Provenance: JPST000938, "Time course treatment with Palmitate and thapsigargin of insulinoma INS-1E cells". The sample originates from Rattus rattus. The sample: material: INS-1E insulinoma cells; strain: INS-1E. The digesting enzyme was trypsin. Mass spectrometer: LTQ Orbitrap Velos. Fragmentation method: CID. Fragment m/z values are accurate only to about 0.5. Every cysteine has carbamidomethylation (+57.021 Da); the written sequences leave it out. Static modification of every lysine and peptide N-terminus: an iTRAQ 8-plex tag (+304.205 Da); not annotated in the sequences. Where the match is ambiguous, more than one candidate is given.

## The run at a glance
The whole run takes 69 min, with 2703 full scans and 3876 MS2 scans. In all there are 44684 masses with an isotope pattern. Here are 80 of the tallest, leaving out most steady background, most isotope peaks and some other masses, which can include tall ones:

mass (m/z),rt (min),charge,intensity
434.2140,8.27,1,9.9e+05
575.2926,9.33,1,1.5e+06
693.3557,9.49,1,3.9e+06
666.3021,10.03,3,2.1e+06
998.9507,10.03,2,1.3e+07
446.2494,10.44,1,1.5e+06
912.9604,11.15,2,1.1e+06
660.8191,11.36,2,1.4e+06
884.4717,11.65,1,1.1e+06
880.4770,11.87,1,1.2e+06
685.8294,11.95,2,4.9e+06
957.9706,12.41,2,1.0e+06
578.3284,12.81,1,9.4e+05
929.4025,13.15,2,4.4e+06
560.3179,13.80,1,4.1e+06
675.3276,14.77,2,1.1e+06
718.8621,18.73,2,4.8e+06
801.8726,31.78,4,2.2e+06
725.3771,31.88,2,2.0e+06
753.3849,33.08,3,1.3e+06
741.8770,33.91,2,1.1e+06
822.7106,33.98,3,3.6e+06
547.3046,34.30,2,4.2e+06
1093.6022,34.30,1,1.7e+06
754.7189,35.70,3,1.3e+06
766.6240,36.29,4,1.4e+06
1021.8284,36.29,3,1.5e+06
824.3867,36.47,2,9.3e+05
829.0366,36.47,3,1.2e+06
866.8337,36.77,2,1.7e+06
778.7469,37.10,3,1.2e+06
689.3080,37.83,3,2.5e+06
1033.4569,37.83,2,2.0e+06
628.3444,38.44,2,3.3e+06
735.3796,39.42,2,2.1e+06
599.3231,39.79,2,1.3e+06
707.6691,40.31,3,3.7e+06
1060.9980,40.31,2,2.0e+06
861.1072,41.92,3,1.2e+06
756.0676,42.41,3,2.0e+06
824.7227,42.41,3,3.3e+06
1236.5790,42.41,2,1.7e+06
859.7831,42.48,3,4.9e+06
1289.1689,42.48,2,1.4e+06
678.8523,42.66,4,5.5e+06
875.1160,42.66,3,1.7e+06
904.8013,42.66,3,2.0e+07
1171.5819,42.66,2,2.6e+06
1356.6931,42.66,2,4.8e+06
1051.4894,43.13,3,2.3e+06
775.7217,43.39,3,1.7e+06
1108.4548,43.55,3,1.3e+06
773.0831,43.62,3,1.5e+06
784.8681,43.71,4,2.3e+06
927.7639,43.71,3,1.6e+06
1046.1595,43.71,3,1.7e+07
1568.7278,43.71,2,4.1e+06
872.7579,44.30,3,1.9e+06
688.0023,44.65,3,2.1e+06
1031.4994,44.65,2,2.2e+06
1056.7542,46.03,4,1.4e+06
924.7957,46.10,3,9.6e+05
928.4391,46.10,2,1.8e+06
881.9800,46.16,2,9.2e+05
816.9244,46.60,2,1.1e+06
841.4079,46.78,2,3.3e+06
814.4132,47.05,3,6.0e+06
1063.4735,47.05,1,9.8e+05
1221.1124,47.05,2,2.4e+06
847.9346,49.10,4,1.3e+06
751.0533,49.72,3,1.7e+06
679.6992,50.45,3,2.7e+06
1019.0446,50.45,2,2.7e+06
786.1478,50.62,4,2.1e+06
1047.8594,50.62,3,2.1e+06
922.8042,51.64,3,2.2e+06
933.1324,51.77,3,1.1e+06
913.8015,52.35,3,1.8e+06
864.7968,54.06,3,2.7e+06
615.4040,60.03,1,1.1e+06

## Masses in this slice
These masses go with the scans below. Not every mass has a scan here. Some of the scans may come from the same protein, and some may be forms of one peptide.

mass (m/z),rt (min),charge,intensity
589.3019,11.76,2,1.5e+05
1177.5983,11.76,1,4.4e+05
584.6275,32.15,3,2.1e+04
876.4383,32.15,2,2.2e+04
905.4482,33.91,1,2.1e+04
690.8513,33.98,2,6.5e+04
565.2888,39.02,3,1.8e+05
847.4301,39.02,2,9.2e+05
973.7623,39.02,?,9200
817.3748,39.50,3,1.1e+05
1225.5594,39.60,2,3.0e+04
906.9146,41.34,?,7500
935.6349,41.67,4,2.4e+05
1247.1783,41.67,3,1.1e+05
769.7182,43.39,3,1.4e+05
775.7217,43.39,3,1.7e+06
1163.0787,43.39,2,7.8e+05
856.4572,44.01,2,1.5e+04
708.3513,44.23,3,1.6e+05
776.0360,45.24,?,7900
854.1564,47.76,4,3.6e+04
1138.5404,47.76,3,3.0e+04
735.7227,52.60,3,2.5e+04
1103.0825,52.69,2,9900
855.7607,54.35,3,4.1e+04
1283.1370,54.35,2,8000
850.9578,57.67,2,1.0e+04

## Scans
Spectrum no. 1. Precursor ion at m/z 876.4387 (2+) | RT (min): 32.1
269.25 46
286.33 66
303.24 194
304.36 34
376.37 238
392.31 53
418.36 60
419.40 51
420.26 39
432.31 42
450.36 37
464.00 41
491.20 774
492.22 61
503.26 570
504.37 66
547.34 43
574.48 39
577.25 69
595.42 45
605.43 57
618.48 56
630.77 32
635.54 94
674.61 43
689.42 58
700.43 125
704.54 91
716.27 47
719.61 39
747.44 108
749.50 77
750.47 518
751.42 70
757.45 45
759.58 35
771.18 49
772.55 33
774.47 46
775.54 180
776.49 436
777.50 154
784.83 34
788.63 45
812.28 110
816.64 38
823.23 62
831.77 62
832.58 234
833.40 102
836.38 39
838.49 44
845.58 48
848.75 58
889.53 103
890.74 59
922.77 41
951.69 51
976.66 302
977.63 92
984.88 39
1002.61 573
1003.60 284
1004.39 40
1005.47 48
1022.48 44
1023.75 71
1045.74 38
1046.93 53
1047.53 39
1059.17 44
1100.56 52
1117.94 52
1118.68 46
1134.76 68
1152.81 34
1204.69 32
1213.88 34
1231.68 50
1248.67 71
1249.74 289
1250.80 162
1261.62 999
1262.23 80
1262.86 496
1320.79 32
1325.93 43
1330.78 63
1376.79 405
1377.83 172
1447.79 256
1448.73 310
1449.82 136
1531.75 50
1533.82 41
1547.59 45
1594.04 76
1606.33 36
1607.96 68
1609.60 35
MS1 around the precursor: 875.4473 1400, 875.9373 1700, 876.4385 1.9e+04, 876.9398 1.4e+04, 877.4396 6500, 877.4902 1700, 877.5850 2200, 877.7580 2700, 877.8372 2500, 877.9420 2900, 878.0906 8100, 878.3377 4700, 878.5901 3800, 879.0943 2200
What each peak is: 1261.62 y12, 491.20 b2, 1002.61 y9, 503.26 y4, 750.47 b5, 776.49 y7, 1376.79 y13, 976.66 b7, 1249.74 b10, 1003.60 y9 iso1, 376.37 b1, 303.24 y2, 1377.83 y13 iso1, 1250.80 b10 iso1, 777.50 y7 iso1, 1449.82 b12, 889.53 y8, 635.54 b4, 977.63 b7 iso1, 751.42 b5 iso1, 1134.76 b9, 504.37 y4 iso1, 286.33 y2-17, 492.22 b2 iso1, 689.42 y6, 618.48 y5, 1231.68 b10-18, 845.58 b6-18, 432.31 y3, 1045.74 b8-18, 1204.69 y11, 1320.79 b11
Sequences that fit: {"ADGSDLISADAEQR": "very strong, 99%"}

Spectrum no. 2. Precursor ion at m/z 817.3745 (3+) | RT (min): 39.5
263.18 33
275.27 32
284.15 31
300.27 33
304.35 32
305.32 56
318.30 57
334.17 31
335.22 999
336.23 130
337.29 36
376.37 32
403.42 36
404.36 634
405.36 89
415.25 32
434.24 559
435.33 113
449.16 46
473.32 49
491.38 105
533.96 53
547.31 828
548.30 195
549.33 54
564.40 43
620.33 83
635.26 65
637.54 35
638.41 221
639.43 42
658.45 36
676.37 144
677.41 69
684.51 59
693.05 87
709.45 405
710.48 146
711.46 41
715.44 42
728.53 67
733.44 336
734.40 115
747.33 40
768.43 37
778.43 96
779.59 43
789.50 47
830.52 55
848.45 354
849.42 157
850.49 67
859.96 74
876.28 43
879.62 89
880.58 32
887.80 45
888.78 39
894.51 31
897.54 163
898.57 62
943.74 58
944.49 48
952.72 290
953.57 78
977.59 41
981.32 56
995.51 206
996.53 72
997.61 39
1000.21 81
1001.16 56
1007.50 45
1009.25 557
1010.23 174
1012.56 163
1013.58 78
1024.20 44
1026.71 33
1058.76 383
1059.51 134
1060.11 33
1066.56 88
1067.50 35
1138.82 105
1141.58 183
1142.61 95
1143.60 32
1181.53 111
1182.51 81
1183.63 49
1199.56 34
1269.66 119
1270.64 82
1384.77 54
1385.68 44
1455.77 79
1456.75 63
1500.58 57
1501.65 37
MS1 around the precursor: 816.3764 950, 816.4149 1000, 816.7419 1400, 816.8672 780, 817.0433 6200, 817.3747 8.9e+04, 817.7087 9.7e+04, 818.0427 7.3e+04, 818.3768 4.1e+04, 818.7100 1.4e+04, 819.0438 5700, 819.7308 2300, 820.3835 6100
What each peak is: 335.22 y2, 547.31 y4, 404.36 b1, 434.24 y3, 1009.25 b16^2, 709.45 b4, 1058.76 b17^2, 848.45 y7, 733.44 y6, 952.72 b15^2, 638.41 b3, 995.51 y8, 548.30 y4 iso1, 1141.58 b8, 897.54 b6, 1012.56 b7, 849.42 y7 iso1, 710.48 b4 iso1, 676.37 y5, 1269.66 b9, 734.40 y6 iso1, 435.33 y3 iso1, 1181.53 y10, 1138.82 b18^2, 491.38 b2, 778.43 b5-18, 1142.61 b8 iso1, 405.36 b1 iso1, 1066.56 y9, 693.05 b10^2, 620.33 b3-18, 1270.64 b9 iso1, 1000.21 b16-18^2, 1182.51 y10 iso1, 1455.77 b11, 1013.58 b7 iso1, 996.53 y8 iso1, 677.41 y5 iso1, 728.53 b11^2, 1456.75 b11 iso1, 898.57 b6 iso1, 1384.77 b10, 533.96 y9^2, 473.32 b2-18, 1024.20 y18^2, 1385.68 b10 iso1, 779.59 b5-18 iso1, 715.44 y6-18, 639.43 b3 iso1, 658.45 y5-18, 1067.50 y9 iso1, 376.37 a1
Sequences that fit: {"VSFASTDEQDAM(+15.99)DGELVCR": "very strong, 99%"}

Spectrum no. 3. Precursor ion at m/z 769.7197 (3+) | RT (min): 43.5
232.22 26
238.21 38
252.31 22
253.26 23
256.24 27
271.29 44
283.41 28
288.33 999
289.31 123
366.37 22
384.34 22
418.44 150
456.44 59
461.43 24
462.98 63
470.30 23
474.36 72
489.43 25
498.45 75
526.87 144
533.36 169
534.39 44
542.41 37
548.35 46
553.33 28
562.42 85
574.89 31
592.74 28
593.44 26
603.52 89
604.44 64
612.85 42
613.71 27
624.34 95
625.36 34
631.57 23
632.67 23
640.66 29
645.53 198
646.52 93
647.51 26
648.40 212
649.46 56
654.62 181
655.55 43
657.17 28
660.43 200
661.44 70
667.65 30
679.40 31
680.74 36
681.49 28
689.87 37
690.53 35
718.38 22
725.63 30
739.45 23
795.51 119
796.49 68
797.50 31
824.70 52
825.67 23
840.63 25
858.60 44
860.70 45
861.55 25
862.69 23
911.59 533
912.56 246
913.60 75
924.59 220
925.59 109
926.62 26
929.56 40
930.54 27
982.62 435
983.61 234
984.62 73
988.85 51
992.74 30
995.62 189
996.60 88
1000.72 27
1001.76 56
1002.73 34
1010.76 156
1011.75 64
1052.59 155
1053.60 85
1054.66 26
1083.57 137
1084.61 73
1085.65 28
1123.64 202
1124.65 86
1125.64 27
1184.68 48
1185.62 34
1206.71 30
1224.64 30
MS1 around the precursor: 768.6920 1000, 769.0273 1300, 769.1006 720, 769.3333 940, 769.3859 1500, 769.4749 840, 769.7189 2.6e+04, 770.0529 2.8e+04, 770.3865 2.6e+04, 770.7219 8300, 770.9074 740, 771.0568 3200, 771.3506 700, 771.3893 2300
What each peak is: nothing assigned
Sequences that fit: none found

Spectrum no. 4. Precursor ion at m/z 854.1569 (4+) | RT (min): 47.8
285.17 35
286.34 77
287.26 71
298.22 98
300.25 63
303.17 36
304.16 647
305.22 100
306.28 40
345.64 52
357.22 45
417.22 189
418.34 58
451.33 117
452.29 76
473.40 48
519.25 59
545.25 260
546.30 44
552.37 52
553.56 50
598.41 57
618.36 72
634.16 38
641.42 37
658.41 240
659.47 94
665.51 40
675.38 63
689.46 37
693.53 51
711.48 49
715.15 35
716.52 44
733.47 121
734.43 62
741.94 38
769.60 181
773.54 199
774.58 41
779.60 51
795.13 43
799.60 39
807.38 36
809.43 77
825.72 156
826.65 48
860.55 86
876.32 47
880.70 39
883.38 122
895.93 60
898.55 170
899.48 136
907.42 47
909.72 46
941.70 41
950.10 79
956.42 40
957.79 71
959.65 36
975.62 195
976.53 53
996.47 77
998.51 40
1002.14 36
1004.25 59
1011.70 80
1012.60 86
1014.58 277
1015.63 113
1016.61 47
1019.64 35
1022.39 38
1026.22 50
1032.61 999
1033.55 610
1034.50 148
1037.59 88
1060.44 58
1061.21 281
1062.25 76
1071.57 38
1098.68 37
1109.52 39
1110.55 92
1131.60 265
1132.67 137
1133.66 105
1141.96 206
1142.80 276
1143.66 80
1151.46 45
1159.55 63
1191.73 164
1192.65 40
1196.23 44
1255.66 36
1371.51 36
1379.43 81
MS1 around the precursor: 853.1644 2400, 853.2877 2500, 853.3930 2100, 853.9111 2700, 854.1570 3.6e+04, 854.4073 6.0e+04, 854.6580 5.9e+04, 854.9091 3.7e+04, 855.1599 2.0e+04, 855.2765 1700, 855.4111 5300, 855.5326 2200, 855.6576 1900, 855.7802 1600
What each peak is: 1032.61 y9, 304.16 y2, 1033.55 y9 iso1, 1014.58 y9-18, 1131.60 y10, 545.25 y4, 658.41 y5, 1141.96 b17^2, 773.54 y6, 975.62 y8, 417.22 y3, 898.55 b4, 1191.73 b18^2, 825.72 y15^2 or b11^2, 1132.67 y10 iso1, 883.38 y16^2 or b12^2, 733.47 y13^2, 1015.63 y9-18 iso1, 659.47 y5 iso1, 860.55 y7, 1011.70 b5, 418.34 y3 iso1, 976.53 y8 iso1, 546.30 y4 iso1, 774.58 y6 iso1, 1098.68 b6
Sequences that fit: {"FW(+31.99)EVISDEHGIDPSGNYVGDSDLQLER": "strong, 85%", "none of these": "very weak, 15%"}

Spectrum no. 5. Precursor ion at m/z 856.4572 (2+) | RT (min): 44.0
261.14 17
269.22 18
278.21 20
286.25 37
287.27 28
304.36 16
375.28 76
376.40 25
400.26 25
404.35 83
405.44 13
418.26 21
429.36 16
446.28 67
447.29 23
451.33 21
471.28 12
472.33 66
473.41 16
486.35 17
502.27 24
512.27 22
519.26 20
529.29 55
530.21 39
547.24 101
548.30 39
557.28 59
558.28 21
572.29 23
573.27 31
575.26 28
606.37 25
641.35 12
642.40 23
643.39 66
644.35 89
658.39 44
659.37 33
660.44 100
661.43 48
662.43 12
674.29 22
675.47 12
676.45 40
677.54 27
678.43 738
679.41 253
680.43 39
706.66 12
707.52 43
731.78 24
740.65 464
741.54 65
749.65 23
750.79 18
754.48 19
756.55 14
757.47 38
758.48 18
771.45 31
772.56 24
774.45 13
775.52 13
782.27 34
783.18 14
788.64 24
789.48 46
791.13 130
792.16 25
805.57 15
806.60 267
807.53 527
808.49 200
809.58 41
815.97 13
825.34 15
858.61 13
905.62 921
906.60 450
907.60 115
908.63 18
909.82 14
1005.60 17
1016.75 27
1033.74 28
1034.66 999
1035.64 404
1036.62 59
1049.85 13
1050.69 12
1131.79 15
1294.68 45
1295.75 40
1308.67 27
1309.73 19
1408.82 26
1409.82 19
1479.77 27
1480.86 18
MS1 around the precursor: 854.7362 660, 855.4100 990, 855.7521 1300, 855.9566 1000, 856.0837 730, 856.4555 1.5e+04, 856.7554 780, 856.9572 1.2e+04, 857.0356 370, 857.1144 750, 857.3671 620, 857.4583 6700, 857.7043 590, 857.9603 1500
What each peak is: 1034.66 b7, 905.62 b6, 678.43 y6, 807.53 y7, 1035.64 b7 iso1, 806.60 b5, 679.41 y6 iso1, 808.49 y7 iso1, 660.44 y6-18, 404.35 b1, 1294.68 b9, 707.52 b4, 1295.75 b9 iso1, 286.25 y3-18, 1016.75 b7-18, 1479.77 b11, 1308.67 y12, 1408.82 b10, 400.26 y4-18, 606.37 b3, 788.64 b5-18, 418.26 y4, 1309.73 y12 iso1, 1409.82 b10 iso1, 1480.86 b11 iso1, 405.44 b1 iso1
Sequences that fit: {"VSDTVVEPYNATL": "very strong, 99%"}

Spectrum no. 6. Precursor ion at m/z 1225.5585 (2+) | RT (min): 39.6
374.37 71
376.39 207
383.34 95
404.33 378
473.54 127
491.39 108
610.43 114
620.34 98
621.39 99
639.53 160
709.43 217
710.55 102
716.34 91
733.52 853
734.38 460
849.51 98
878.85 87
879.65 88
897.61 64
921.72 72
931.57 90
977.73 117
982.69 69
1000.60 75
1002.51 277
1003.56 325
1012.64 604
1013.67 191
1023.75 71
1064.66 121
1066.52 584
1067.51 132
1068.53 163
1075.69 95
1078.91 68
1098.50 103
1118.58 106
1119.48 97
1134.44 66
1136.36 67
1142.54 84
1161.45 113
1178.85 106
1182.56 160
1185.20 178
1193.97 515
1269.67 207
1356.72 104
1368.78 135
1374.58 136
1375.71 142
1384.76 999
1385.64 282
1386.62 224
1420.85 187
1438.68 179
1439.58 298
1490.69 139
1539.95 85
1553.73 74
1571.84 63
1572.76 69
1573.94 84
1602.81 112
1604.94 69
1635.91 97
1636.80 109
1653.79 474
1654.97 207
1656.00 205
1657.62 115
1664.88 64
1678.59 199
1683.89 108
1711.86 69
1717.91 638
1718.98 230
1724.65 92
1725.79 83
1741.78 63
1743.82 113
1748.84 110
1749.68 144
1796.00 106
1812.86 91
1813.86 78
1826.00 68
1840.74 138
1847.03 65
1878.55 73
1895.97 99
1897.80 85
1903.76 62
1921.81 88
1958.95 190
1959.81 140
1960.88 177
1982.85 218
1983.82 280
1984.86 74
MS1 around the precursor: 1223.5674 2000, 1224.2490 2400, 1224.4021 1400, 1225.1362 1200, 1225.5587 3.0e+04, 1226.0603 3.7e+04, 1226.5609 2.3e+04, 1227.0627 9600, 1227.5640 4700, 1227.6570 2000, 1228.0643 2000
The same neutral mass as scan 2, at another charge and at about the same time. Recurring here: scan 2's b2, b4, b6, b7, b9, b10, y6 and y9.
What each peak is: 1384.76 b10, 733.52 y6, 1717.91 b13, 1012.64 b7, 1066.52 y9, 734.38 y6 iso1, 404.33 b1, 1385.64 b10 iso1, 1718.98 b13 iso1, 709.43 b4, 376.39 a1, 1269.67 b9, 1013.67 b7 iso1, 1438.68 y12, 1067.51 y9 iso1, 473.54 b2-18, 610.43 a3, 1602.81 b12, 1636.80 y14-18, 491.39 b2, 710.55 b4 iso1, 620.34 b3-18, 716.34 y6-17, 1812.86 y16, 879.65 b6-18, 1813.86 y16 iso1, 1553.73 y13, 897.61 b6, 1741.78 y15, 1903.76 b15
Sequences that fit: {"VSFASTDEQDAM(+15.99)DGELVCR": "very strong, 99%"}

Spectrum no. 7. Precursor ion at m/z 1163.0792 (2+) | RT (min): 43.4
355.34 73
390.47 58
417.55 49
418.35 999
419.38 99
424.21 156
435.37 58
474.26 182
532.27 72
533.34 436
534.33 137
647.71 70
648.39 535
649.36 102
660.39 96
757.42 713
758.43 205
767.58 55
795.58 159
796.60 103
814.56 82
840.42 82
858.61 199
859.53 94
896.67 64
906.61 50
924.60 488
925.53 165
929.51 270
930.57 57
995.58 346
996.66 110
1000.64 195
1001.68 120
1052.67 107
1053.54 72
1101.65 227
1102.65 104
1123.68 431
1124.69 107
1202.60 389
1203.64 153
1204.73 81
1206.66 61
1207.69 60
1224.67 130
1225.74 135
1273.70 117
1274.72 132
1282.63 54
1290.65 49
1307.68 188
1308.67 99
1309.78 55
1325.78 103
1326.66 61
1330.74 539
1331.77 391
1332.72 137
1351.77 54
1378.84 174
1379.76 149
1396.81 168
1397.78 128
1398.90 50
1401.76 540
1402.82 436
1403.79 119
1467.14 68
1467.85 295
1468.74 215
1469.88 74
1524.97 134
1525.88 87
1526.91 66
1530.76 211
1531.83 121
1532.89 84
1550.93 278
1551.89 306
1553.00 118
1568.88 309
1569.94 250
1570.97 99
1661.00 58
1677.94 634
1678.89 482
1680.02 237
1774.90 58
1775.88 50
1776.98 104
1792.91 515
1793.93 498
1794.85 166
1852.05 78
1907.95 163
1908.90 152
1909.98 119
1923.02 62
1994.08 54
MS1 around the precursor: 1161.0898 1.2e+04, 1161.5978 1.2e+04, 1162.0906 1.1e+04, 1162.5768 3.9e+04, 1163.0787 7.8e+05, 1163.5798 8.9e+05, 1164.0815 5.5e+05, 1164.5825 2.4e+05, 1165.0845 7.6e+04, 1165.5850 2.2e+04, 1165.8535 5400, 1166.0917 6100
What each peak is: 418.35 b1, 757.42 y7, 1677.94 y17, 1401.76 y15, 1330.74 y14, 648.39 b3, 1792.91 y18, 1793.93 y18 iso1, 924.60 b5, 1678.89 y17 iso1, 1402.82 y15 iso1, 533.34 b2, 1123.68 b8, 1331.77 y14 iso1, 1202.60 y12, 995.58 b6, 1568.88 b13, 1551.89 b13-18 iso1, 1467.85 b12, 1550.93 b13-18, 929.51 y9, 1569.94 b13 iso1, 1101.65 y11, 1468.74 b12 iso1, 1530.76 y16, 758.43 y7 iso1, 858.61 y8, 1000.64 y10, 1307.68 b10-18, 474.26 y4, 1378.84 b11-18, 1396.81 b11, 925.53 b5 iso1, 1907.95 y19, 795.58 b4, 1203.64 y12 iso1, 1908.90 y19 iso1, 1379.76 b11-18 iso1, 534.33 b2 iso1, 1224.67 b9, 1397.78 b11 iso1, 1531.83 y16 iso1, 1001.68 y10 iso1, 1273.70 y13, 996.66 b6 iso1, 1124.69 b8 iso1, 1052.67 b7, 1102.65 y11 iso1, 796.60 b4 iso1, 1325.78 b10, 649.36 b3 iso1, 1308.67 b10-18 iso1, 419.38 b1 iso1, 660.39 y6, 859.53 y8 iso1, 840.42 y8-18, 1852.05 b16, 1053.54 b7 iso1, 896.67 a5, 1923.02 b17, 1206.66 b9-18, 1326.66 b10 iso1, 1661.00 y17-17, 1774.90 y18-18, 390.47 a1, 930.57 y9 iso1, 767.58 a4, 906.61 b5-18
Sequences that fit: {"LDDFEAGATTAATPGEADLR": "very strong, 99%"}

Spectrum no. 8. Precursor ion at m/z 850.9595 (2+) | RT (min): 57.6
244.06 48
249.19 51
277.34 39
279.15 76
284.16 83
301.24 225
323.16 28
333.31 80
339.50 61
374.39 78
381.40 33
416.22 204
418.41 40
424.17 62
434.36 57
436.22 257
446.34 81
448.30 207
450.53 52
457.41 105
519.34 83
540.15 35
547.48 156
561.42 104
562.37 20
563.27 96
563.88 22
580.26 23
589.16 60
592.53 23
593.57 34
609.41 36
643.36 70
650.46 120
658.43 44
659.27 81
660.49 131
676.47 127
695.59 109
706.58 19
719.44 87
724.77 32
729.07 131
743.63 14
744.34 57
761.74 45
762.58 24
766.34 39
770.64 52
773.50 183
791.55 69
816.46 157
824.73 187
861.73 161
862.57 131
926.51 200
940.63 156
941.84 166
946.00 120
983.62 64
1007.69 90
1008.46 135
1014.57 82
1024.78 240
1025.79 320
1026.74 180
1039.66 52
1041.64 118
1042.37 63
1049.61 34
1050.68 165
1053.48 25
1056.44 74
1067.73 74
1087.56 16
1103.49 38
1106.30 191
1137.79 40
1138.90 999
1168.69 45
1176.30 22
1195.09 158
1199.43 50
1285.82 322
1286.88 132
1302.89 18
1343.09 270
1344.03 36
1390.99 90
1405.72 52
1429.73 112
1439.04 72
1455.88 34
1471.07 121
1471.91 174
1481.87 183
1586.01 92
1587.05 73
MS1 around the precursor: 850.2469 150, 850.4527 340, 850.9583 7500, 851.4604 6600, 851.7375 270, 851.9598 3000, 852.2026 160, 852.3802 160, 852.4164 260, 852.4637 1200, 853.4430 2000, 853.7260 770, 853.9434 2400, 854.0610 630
What each peak is: 1138.90 b7, 1285.82 b8, 1025.79 b6, 1343.09 b9, 416.22 y4, 1026.74 b6 iso1, 547.48 b2, 940.63 y8, 1286.88 b8 iso1, 660.49 b3, 676.47 y6, 1471.07 b10, 1041.64 y9, 563.27 y5, 1586.01 b11, 1007.69 b6-18, 519.34 a2, 1587.05 b11 iso1, 761.74 b4, 658.43 y6-18, 418.41 b1, 1137.79 y10-17, 1344.03 b9 iso1, 762.58 b4 iso1, 743.63 b4-18
Sequences that fit: {"LELTTYLFGQDP": "very strong, 99%"}

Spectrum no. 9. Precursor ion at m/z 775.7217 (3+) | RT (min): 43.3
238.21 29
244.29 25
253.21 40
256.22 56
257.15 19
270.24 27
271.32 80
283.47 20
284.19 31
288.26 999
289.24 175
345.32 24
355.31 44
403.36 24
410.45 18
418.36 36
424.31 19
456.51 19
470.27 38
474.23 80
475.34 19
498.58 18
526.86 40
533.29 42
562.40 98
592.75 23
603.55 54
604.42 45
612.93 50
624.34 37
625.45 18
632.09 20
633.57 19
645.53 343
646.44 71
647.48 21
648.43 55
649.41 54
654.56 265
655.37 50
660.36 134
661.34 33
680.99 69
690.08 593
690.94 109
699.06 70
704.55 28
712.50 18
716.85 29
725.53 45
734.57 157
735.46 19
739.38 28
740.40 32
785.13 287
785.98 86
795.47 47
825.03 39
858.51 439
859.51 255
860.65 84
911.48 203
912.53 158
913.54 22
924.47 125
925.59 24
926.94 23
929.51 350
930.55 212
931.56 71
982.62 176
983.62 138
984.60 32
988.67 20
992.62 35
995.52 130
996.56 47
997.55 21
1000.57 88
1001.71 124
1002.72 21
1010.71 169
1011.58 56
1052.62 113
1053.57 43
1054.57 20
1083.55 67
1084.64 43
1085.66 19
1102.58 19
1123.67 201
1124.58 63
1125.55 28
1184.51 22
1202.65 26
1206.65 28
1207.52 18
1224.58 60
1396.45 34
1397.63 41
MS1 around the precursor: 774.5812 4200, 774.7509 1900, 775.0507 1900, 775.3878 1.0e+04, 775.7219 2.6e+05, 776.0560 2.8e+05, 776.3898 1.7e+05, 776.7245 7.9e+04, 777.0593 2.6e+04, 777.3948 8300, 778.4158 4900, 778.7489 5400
The same neutral mass as scan 7, in a different charge state and at about the same time. Recurring here: that scan's b8, b9, y4, y6, y8, y9, y10 and y12.
What each peak is: 288.26 y2, 690.08 b11-18^2, 858.51 y8, 929.51 y9, 785.13 b13^2, 654.56 b10-18^2, 859.51 y8 iso1, 930.55 y9 iso1, 911.48 y9-18, 1123.67 b8, 1010.71 b18-18^2, 734.57 b12^2, 660.36 y6, 995.52 b6, 924.47 b5, 1052.62 b7, 562.40 b8^2, 1000.57 y10, 271.32 y2-17, 474.23 y4, 699.06 b11^2, 1083.55 y11-18, 1124.58 b8 iso1, 1224.58 b9, 648.43 b3, 996.56 b6 iso1, 795.47 b4, 1084.64 y11-18 iso1, 1053.57 b7 iso1, 533.29 b2, 418.36 b1, 661.34 y6 iso1, 740.40 y7-17, 1206.65 b9-18, 739.38 y7-18, 270.24 y2-18, 1202.65 y12, 925.59 b5 iso1, 403.36 y3, 475.34 y4 iso1, 1207.52 b9-18 iso1
Sequences that fit: {"LDDFEAGATTAATPGEADLR": "very strong, 99%"}

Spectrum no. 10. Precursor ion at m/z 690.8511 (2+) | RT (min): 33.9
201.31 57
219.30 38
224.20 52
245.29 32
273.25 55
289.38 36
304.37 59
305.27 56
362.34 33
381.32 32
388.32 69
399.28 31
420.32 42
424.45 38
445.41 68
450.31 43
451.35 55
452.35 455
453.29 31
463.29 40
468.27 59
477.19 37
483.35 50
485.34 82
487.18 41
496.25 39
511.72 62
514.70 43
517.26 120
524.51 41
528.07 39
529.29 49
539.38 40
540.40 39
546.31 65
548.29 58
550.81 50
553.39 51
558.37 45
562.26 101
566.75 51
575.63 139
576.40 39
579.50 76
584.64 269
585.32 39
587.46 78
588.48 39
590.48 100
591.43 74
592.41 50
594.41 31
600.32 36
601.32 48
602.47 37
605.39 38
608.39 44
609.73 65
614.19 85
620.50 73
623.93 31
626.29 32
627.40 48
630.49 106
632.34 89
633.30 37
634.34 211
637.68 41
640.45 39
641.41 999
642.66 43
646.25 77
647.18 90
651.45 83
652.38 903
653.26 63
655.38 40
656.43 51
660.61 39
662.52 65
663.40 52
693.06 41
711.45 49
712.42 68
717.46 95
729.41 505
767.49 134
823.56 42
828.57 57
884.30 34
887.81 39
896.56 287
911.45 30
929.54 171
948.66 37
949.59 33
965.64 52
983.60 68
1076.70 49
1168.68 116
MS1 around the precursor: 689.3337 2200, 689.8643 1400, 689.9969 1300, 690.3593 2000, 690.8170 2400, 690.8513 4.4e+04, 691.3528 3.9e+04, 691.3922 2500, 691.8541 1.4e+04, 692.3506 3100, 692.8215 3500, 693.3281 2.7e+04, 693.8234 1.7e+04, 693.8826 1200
What each peak is: nothing assigned
Sequences that fit: no reliable match

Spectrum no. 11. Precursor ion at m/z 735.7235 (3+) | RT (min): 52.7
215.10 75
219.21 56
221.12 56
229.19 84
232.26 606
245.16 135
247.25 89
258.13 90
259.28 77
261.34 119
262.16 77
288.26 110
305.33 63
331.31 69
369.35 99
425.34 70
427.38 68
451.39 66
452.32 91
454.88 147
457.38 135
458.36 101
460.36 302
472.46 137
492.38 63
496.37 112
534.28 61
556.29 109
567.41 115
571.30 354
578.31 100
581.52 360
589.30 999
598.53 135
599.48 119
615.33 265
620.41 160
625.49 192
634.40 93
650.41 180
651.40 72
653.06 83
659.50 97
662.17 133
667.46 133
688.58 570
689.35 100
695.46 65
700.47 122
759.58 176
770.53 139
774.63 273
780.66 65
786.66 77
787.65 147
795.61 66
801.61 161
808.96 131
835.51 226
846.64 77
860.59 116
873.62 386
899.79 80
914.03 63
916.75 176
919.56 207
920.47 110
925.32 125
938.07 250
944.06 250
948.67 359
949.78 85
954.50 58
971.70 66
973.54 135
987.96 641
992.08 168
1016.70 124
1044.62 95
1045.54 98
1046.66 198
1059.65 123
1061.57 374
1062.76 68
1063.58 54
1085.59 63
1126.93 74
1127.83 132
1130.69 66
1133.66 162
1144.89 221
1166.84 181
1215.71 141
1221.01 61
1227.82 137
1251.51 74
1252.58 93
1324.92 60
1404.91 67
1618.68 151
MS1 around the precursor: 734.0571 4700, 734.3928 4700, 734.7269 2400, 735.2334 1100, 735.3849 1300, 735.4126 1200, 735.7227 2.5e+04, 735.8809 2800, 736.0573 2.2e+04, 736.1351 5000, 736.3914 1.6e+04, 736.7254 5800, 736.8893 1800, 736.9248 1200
What each peak is: 589.30 y5, 987.96 b15^2, 232.26 y2, 688.58 y6, 873.62 b13^2, 1061.57 b7, 948.67 b6, 460.36 y4, 938.07 b14^2, 835.51 b5, 1144.89 y10, 650.41 b3, 916.75 y8, 759.58 b11^2, 801.61 y7, 808.96 b12^2, 1045.54 y9, 1044.62 b7-17, 949.78 b6 iso1, 651.40 b3 iso1, 331.31 y3, 1062.76 b7 iso1, 1404.91 b10
Sequences that fit: {"TDEQGLIVEDLVEEVGR": "very strong, 99%"}

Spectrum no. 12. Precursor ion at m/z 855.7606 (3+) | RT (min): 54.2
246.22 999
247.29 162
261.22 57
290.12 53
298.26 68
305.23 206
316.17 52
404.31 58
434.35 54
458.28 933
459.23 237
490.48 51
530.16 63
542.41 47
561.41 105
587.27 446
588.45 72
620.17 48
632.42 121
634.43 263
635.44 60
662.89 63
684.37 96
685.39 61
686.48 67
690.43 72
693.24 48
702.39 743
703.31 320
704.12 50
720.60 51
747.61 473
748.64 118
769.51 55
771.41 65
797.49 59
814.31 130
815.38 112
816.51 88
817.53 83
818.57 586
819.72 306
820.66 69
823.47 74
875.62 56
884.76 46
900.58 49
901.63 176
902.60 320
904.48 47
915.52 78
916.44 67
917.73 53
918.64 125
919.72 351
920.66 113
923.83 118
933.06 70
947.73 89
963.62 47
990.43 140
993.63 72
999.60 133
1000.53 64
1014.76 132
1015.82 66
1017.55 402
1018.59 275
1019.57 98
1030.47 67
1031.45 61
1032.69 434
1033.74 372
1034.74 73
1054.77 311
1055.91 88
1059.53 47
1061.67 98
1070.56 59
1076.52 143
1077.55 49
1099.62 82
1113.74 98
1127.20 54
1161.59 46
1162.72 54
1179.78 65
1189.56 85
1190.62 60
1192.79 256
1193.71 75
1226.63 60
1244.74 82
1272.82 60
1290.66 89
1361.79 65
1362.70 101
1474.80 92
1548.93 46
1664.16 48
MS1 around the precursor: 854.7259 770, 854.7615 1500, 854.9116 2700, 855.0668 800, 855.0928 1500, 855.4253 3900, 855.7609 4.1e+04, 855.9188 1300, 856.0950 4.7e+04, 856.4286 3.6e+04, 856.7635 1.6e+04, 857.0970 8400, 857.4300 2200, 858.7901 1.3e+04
What each peak is: 246.22 y2, 458.28 y4, 702.39 y6, 818.57 b5, 747.61 b4, 587.27 y5, 1032.69 b7, 1017.55 y9, 919.72 b6, 703.31 y6 iso1, 902.60 y8, 1054.77 b16^2, 819.72 b5 iso1, 1018.59 y9 iso1, 634.43 b3, 1192.79 b8, 459.23 y4 iso1, 901.63 b6-18, 990.43 b15^2, 999.60 y9-18, 1014.76 b7-18 or y18-17^2, 748.64 b4 iso1, 923.83 b14-18^2, 920.66 b6 iso1, 684.37 y6-18, 1244.74 y11, 1193.71 b8 iso1, 588.45 y5 iso1, 635.44 b3 iso1, 1226.63 y11-18, 797.49 y7-18, 434.35 b1, 1548.93 b11
Sequences that fit: {"ESIIATLCENLDSLDEPDAR": "very strong, 99%"}

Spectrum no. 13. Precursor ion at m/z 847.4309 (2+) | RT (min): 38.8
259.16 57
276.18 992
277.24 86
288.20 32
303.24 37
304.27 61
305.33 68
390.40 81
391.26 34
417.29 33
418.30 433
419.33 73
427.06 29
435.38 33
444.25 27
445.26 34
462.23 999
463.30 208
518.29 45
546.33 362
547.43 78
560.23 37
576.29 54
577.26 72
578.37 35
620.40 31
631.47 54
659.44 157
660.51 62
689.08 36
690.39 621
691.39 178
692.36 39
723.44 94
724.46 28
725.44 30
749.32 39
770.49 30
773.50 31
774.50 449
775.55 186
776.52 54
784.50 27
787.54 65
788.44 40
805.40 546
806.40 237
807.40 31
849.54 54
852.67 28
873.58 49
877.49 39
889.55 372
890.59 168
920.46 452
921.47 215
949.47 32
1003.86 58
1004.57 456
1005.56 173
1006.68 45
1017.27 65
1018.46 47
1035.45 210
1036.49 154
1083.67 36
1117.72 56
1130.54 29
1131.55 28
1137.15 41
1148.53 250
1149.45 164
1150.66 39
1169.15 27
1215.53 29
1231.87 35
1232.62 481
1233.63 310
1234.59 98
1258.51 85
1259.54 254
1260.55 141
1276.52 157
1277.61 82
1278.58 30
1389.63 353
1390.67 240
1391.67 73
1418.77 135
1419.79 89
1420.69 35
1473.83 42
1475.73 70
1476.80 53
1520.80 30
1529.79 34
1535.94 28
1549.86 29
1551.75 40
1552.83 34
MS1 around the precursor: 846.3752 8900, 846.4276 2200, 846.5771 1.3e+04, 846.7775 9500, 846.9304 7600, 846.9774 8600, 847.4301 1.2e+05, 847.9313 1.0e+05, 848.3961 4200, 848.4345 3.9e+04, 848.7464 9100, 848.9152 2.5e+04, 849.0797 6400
What each peak is: 462.23 y4, 276.18 y2, 690.39 y6, 805.40 y7, 1232.62 b8, 1004.57 b6, 920.46 y8, 774.50 b4, 418.30 b1, 889.55 b5, 546.33 b2, 1233.63 b8 iso1, 1259.54 y11-17, 1148.53 y10, 806.40 y7 iso1, 921.47 y8 iso1, 1035.45 y9, 463.30 y4 iso1, 775.55 b4 iso1, 691.39 y6 iso1, 1005.56 b6 iso1, 890.59 b5 iso1, 1149.45 y10 iso1, 1276.52 y11, 659.44 b3, 1036.49 y9 iso1, 1260.55 y11-17 iso1, 1418.77 b10, 1419.79 b10 iso1, 1258.51 y11-18, 1277.61 y11 iso1, 390.40 a1, 547.43 b2 iso1, 419.33 b1 iso1, 577.26 y5, 660.51 b3 iso1, 259.16 y2-17, 1117.72 b7, 631.47 a3, 560.23 y5-17, 578.37 y5 iso1, 445.26 y4-17, 1130.54 y10-18, 1215.53 b8-17, 444.25 y4-18
Sequences that fit: {"LQLDDDIDGETR": "very strong, 99%"}

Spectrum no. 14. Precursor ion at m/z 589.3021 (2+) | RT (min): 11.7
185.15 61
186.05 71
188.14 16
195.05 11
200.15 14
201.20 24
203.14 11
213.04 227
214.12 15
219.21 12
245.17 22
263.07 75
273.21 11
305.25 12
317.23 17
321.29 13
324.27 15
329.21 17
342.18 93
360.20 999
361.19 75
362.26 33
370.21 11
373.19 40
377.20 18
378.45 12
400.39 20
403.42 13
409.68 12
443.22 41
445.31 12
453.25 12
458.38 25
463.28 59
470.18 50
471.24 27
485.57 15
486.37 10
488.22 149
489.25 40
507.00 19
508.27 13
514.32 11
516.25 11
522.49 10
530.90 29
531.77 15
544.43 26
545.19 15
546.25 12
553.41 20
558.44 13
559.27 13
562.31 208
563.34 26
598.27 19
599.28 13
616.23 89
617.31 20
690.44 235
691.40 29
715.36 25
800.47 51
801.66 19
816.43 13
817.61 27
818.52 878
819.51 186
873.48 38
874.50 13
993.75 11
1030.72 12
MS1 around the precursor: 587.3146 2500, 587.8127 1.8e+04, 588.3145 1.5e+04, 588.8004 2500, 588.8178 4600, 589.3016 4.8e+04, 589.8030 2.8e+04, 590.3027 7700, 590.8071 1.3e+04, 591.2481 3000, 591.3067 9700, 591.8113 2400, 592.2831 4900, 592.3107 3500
What each peak is: 360.20 y3, 818.52 b5, 690.44 b4, 562.31 b3, 819.51 b5 iso1, 488.22 y4, 342.18 y3-18, 616.23 y5, 263.07 y2, 361.19 y3 iso1, 463.28 b2, 800.47 b5-18, 470.18 y4-18, 489.25 y4 iso1, 362.26 b1, 691.40 b4 iso1, 563.34 b3 iso1, 544.43 b3-18, 715.36 y6, 245.17 y2-18, 617.31 y5 iso1, 801.66 b5-18 iso1
Sequences that fit: {"GTVQQPDE": "very strong, 99%"}

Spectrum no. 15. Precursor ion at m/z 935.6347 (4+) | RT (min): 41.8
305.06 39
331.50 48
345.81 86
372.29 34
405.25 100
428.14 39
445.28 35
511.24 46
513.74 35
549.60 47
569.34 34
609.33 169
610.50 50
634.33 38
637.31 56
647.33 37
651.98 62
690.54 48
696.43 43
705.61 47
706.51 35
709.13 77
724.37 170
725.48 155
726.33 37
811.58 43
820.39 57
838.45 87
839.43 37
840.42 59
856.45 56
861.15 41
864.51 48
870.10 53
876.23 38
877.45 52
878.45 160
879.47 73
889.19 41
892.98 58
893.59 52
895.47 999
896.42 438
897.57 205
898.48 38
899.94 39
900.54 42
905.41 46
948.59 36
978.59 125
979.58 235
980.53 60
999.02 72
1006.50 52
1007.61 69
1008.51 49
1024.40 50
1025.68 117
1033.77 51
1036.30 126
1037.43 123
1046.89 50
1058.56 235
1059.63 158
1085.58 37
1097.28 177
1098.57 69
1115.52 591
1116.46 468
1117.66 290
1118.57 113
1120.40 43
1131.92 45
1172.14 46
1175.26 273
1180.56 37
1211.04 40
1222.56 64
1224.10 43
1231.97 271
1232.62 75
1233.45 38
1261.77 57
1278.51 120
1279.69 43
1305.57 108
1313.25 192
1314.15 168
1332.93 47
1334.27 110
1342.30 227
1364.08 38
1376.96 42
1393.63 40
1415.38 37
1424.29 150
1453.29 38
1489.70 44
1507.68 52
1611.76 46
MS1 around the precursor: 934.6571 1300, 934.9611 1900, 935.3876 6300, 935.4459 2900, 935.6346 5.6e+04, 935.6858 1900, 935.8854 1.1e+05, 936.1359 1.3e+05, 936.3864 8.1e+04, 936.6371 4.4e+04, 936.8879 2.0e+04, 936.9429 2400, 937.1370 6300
What each peak is: 895.47 y8, 1115.52 y10, 1116.46 y10 iso1, 896.42 y8 iso1, 1231.97 b21^2, 1058.56 y9, 1313.25 b22^2, 724.37 y6, 609.33 y5, 878.45 y8-17, 1059.63 y9 iso1, 1036.30 b18^2, 1278.51 y11, 1025.68 b7, 405.25 y3, 838.45 y7, 345.81 b4^2, 879.47 y8-17 iso1, 820.39 y7-18, 877.45 y8-18, 610.50 y5 iso1, 690.54 b4, 1611.76 y30^2, 1279.69 y11 iso1, 839.43 y7 iso1
Sequences that fit: {"RGGDGYDGGYGGFDDYGGYNNYGYGNDGFDDR": "very strong, 99%"}

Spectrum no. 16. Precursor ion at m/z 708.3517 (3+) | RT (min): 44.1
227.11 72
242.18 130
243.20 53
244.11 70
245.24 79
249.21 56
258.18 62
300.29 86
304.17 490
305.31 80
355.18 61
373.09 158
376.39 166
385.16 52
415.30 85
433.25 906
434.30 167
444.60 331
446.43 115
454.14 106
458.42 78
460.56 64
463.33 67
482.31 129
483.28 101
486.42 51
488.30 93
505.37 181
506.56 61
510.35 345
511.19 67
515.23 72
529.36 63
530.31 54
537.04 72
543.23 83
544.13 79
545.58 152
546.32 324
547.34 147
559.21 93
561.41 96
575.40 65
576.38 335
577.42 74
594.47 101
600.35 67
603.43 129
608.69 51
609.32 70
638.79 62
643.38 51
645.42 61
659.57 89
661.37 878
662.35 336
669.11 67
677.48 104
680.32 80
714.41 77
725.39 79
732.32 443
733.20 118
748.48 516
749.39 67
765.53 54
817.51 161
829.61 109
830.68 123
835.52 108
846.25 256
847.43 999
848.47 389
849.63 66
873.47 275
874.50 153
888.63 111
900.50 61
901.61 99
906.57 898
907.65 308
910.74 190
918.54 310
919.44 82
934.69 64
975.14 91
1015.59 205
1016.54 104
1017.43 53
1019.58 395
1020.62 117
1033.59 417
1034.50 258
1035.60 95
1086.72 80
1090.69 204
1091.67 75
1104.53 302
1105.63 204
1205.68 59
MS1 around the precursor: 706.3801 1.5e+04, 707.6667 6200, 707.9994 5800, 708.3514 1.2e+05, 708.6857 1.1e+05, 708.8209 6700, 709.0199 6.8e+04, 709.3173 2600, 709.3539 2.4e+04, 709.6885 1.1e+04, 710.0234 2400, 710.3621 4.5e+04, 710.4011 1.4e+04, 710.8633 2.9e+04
What each peak is: 847.43 y7, 433.25 y3, 906.57 b7, 661.37 y5, 748.48 b5, 304.17 y2, 732.32 y6, 1033.59 y9, 1019.58 b8, 848.47 y7 iso1, 662.35 y5 iso1, 576.38 b3, 546.32 y4, 918.54 y8, 907.65 b7 iso1, 1104.53 y10, 1034.50 y9 iso1, 846.25 b15^2, 1090.69 b9, 1105.63 y10 iso1, 910.74 b16^2, 505.37 b2, 434.30 y3 iso1, 376.39 b1, 817.51 b6-18, 547.34 y4 iso1, 603.43 b10^2, 733.20 y6 iso1, 1020.62 b8 iso1, 835.52 b6, 677.48 b4, 594.47 b10-18^2, 901.61 b16-18^2, 975.14 b17^2, 919.44 y8 iso1, 714.41 y6-18, 1091.67 b9 iso1, 577.42 b3 iso1, 609.32 y11^2, 749.39 b5 iso1, 600.35 y11-18^2, 529.36 y4-17, 638.79 b11^2, 506.56 b2 iso1, 900.50 y8-18, 1205.68 b10, 643.38 y5-18
Sequences that fit: {"AEATASALADADADLEER": "very strong, 99%"}

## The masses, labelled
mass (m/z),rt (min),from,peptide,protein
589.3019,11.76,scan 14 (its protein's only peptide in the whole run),GTVQQPDE,Rpl9 (rests on one peptide)
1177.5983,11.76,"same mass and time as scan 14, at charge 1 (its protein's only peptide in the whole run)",GTVQQPDE,Rpl9 (rests on one peptide)
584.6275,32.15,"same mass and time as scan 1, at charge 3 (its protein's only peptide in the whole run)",ADGSDLISADAEQR,Pex5l (rests on one peptide)
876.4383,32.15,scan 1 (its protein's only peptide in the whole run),ADGSDLISADAEQR,Pex5l (rests on one peptide)
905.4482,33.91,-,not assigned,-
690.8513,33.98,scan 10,not assigned,-
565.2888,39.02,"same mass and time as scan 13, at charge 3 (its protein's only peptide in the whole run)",LQLDDDIDGETR,Snx30 (rests on one peptide)
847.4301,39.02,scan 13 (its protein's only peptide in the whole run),LQLDDDIDGETR,Snx30 (rests on one peptide)
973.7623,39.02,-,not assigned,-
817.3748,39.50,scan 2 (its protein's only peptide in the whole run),VSFASTDEQDAM(+15.99)DGELVCR,Xpo7 (rests on one peptide)
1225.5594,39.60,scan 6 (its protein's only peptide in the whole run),VSFASTDEQDAM(+15.99)DGELVCR,Xpo7 (rests on one peptide)
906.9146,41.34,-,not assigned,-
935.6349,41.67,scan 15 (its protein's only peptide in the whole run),RGGDGYDGGYGGFDDYGGYNNYGYGNDGFDDR,Hnrnph3 (rests on one peptide)
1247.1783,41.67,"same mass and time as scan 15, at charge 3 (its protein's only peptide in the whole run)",RGGDGYDGGYGGFDDYGGYNNYGYGNDGFDDR,Hnrnph3 (rests on one peptide)
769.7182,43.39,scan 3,not assigned,-
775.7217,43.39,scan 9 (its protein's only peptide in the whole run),LDDFEAGATTAATPGEADLR,Fadd (rests on one peptide)
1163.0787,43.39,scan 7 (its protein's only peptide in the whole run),LDDFEAGATTAATPGEADLR,Fadd (rests on one peptide)
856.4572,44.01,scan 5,VSDTVVEPYNATL,Tubb4b (or a close relative)
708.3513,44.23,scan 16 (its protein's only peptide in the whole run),AEATASALADADADLEER,Chmp2a (rests on one peptide)
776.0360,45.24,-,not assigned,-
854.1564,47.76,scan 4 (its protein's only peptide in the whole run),FW(+31.99)EVISDEHGIDPSGNYVGDSDLQLER,Tubb3 (rests on one peptide)
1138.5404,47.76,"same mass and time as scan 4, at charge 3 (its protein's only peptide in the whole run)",FW(+31.99)EVISDEHGIDPSGNYVGDSDLQLER,Tubb3 (rests on one peptide)
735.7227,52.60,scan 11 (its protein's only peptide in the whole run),TDEQGLIVEDLVEEVGR,Rasa1 (rests on one peptide)
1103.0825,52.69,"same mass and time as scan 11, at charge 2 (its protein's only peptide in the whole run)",TDEQGLIVEDLVEEVGR,Rasa1 (rests on one peptide)
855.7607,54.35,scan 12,ESIIATLCENLDSLDEPDAR,Ap2b1
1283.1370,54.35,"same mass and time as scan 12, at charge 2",ESIIATLCENLDSLDEPDAR,Ap2b1
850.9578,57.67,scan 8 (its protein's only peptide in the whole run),LELTTYLFGQDP,Sigmar1 (rests on one peptide)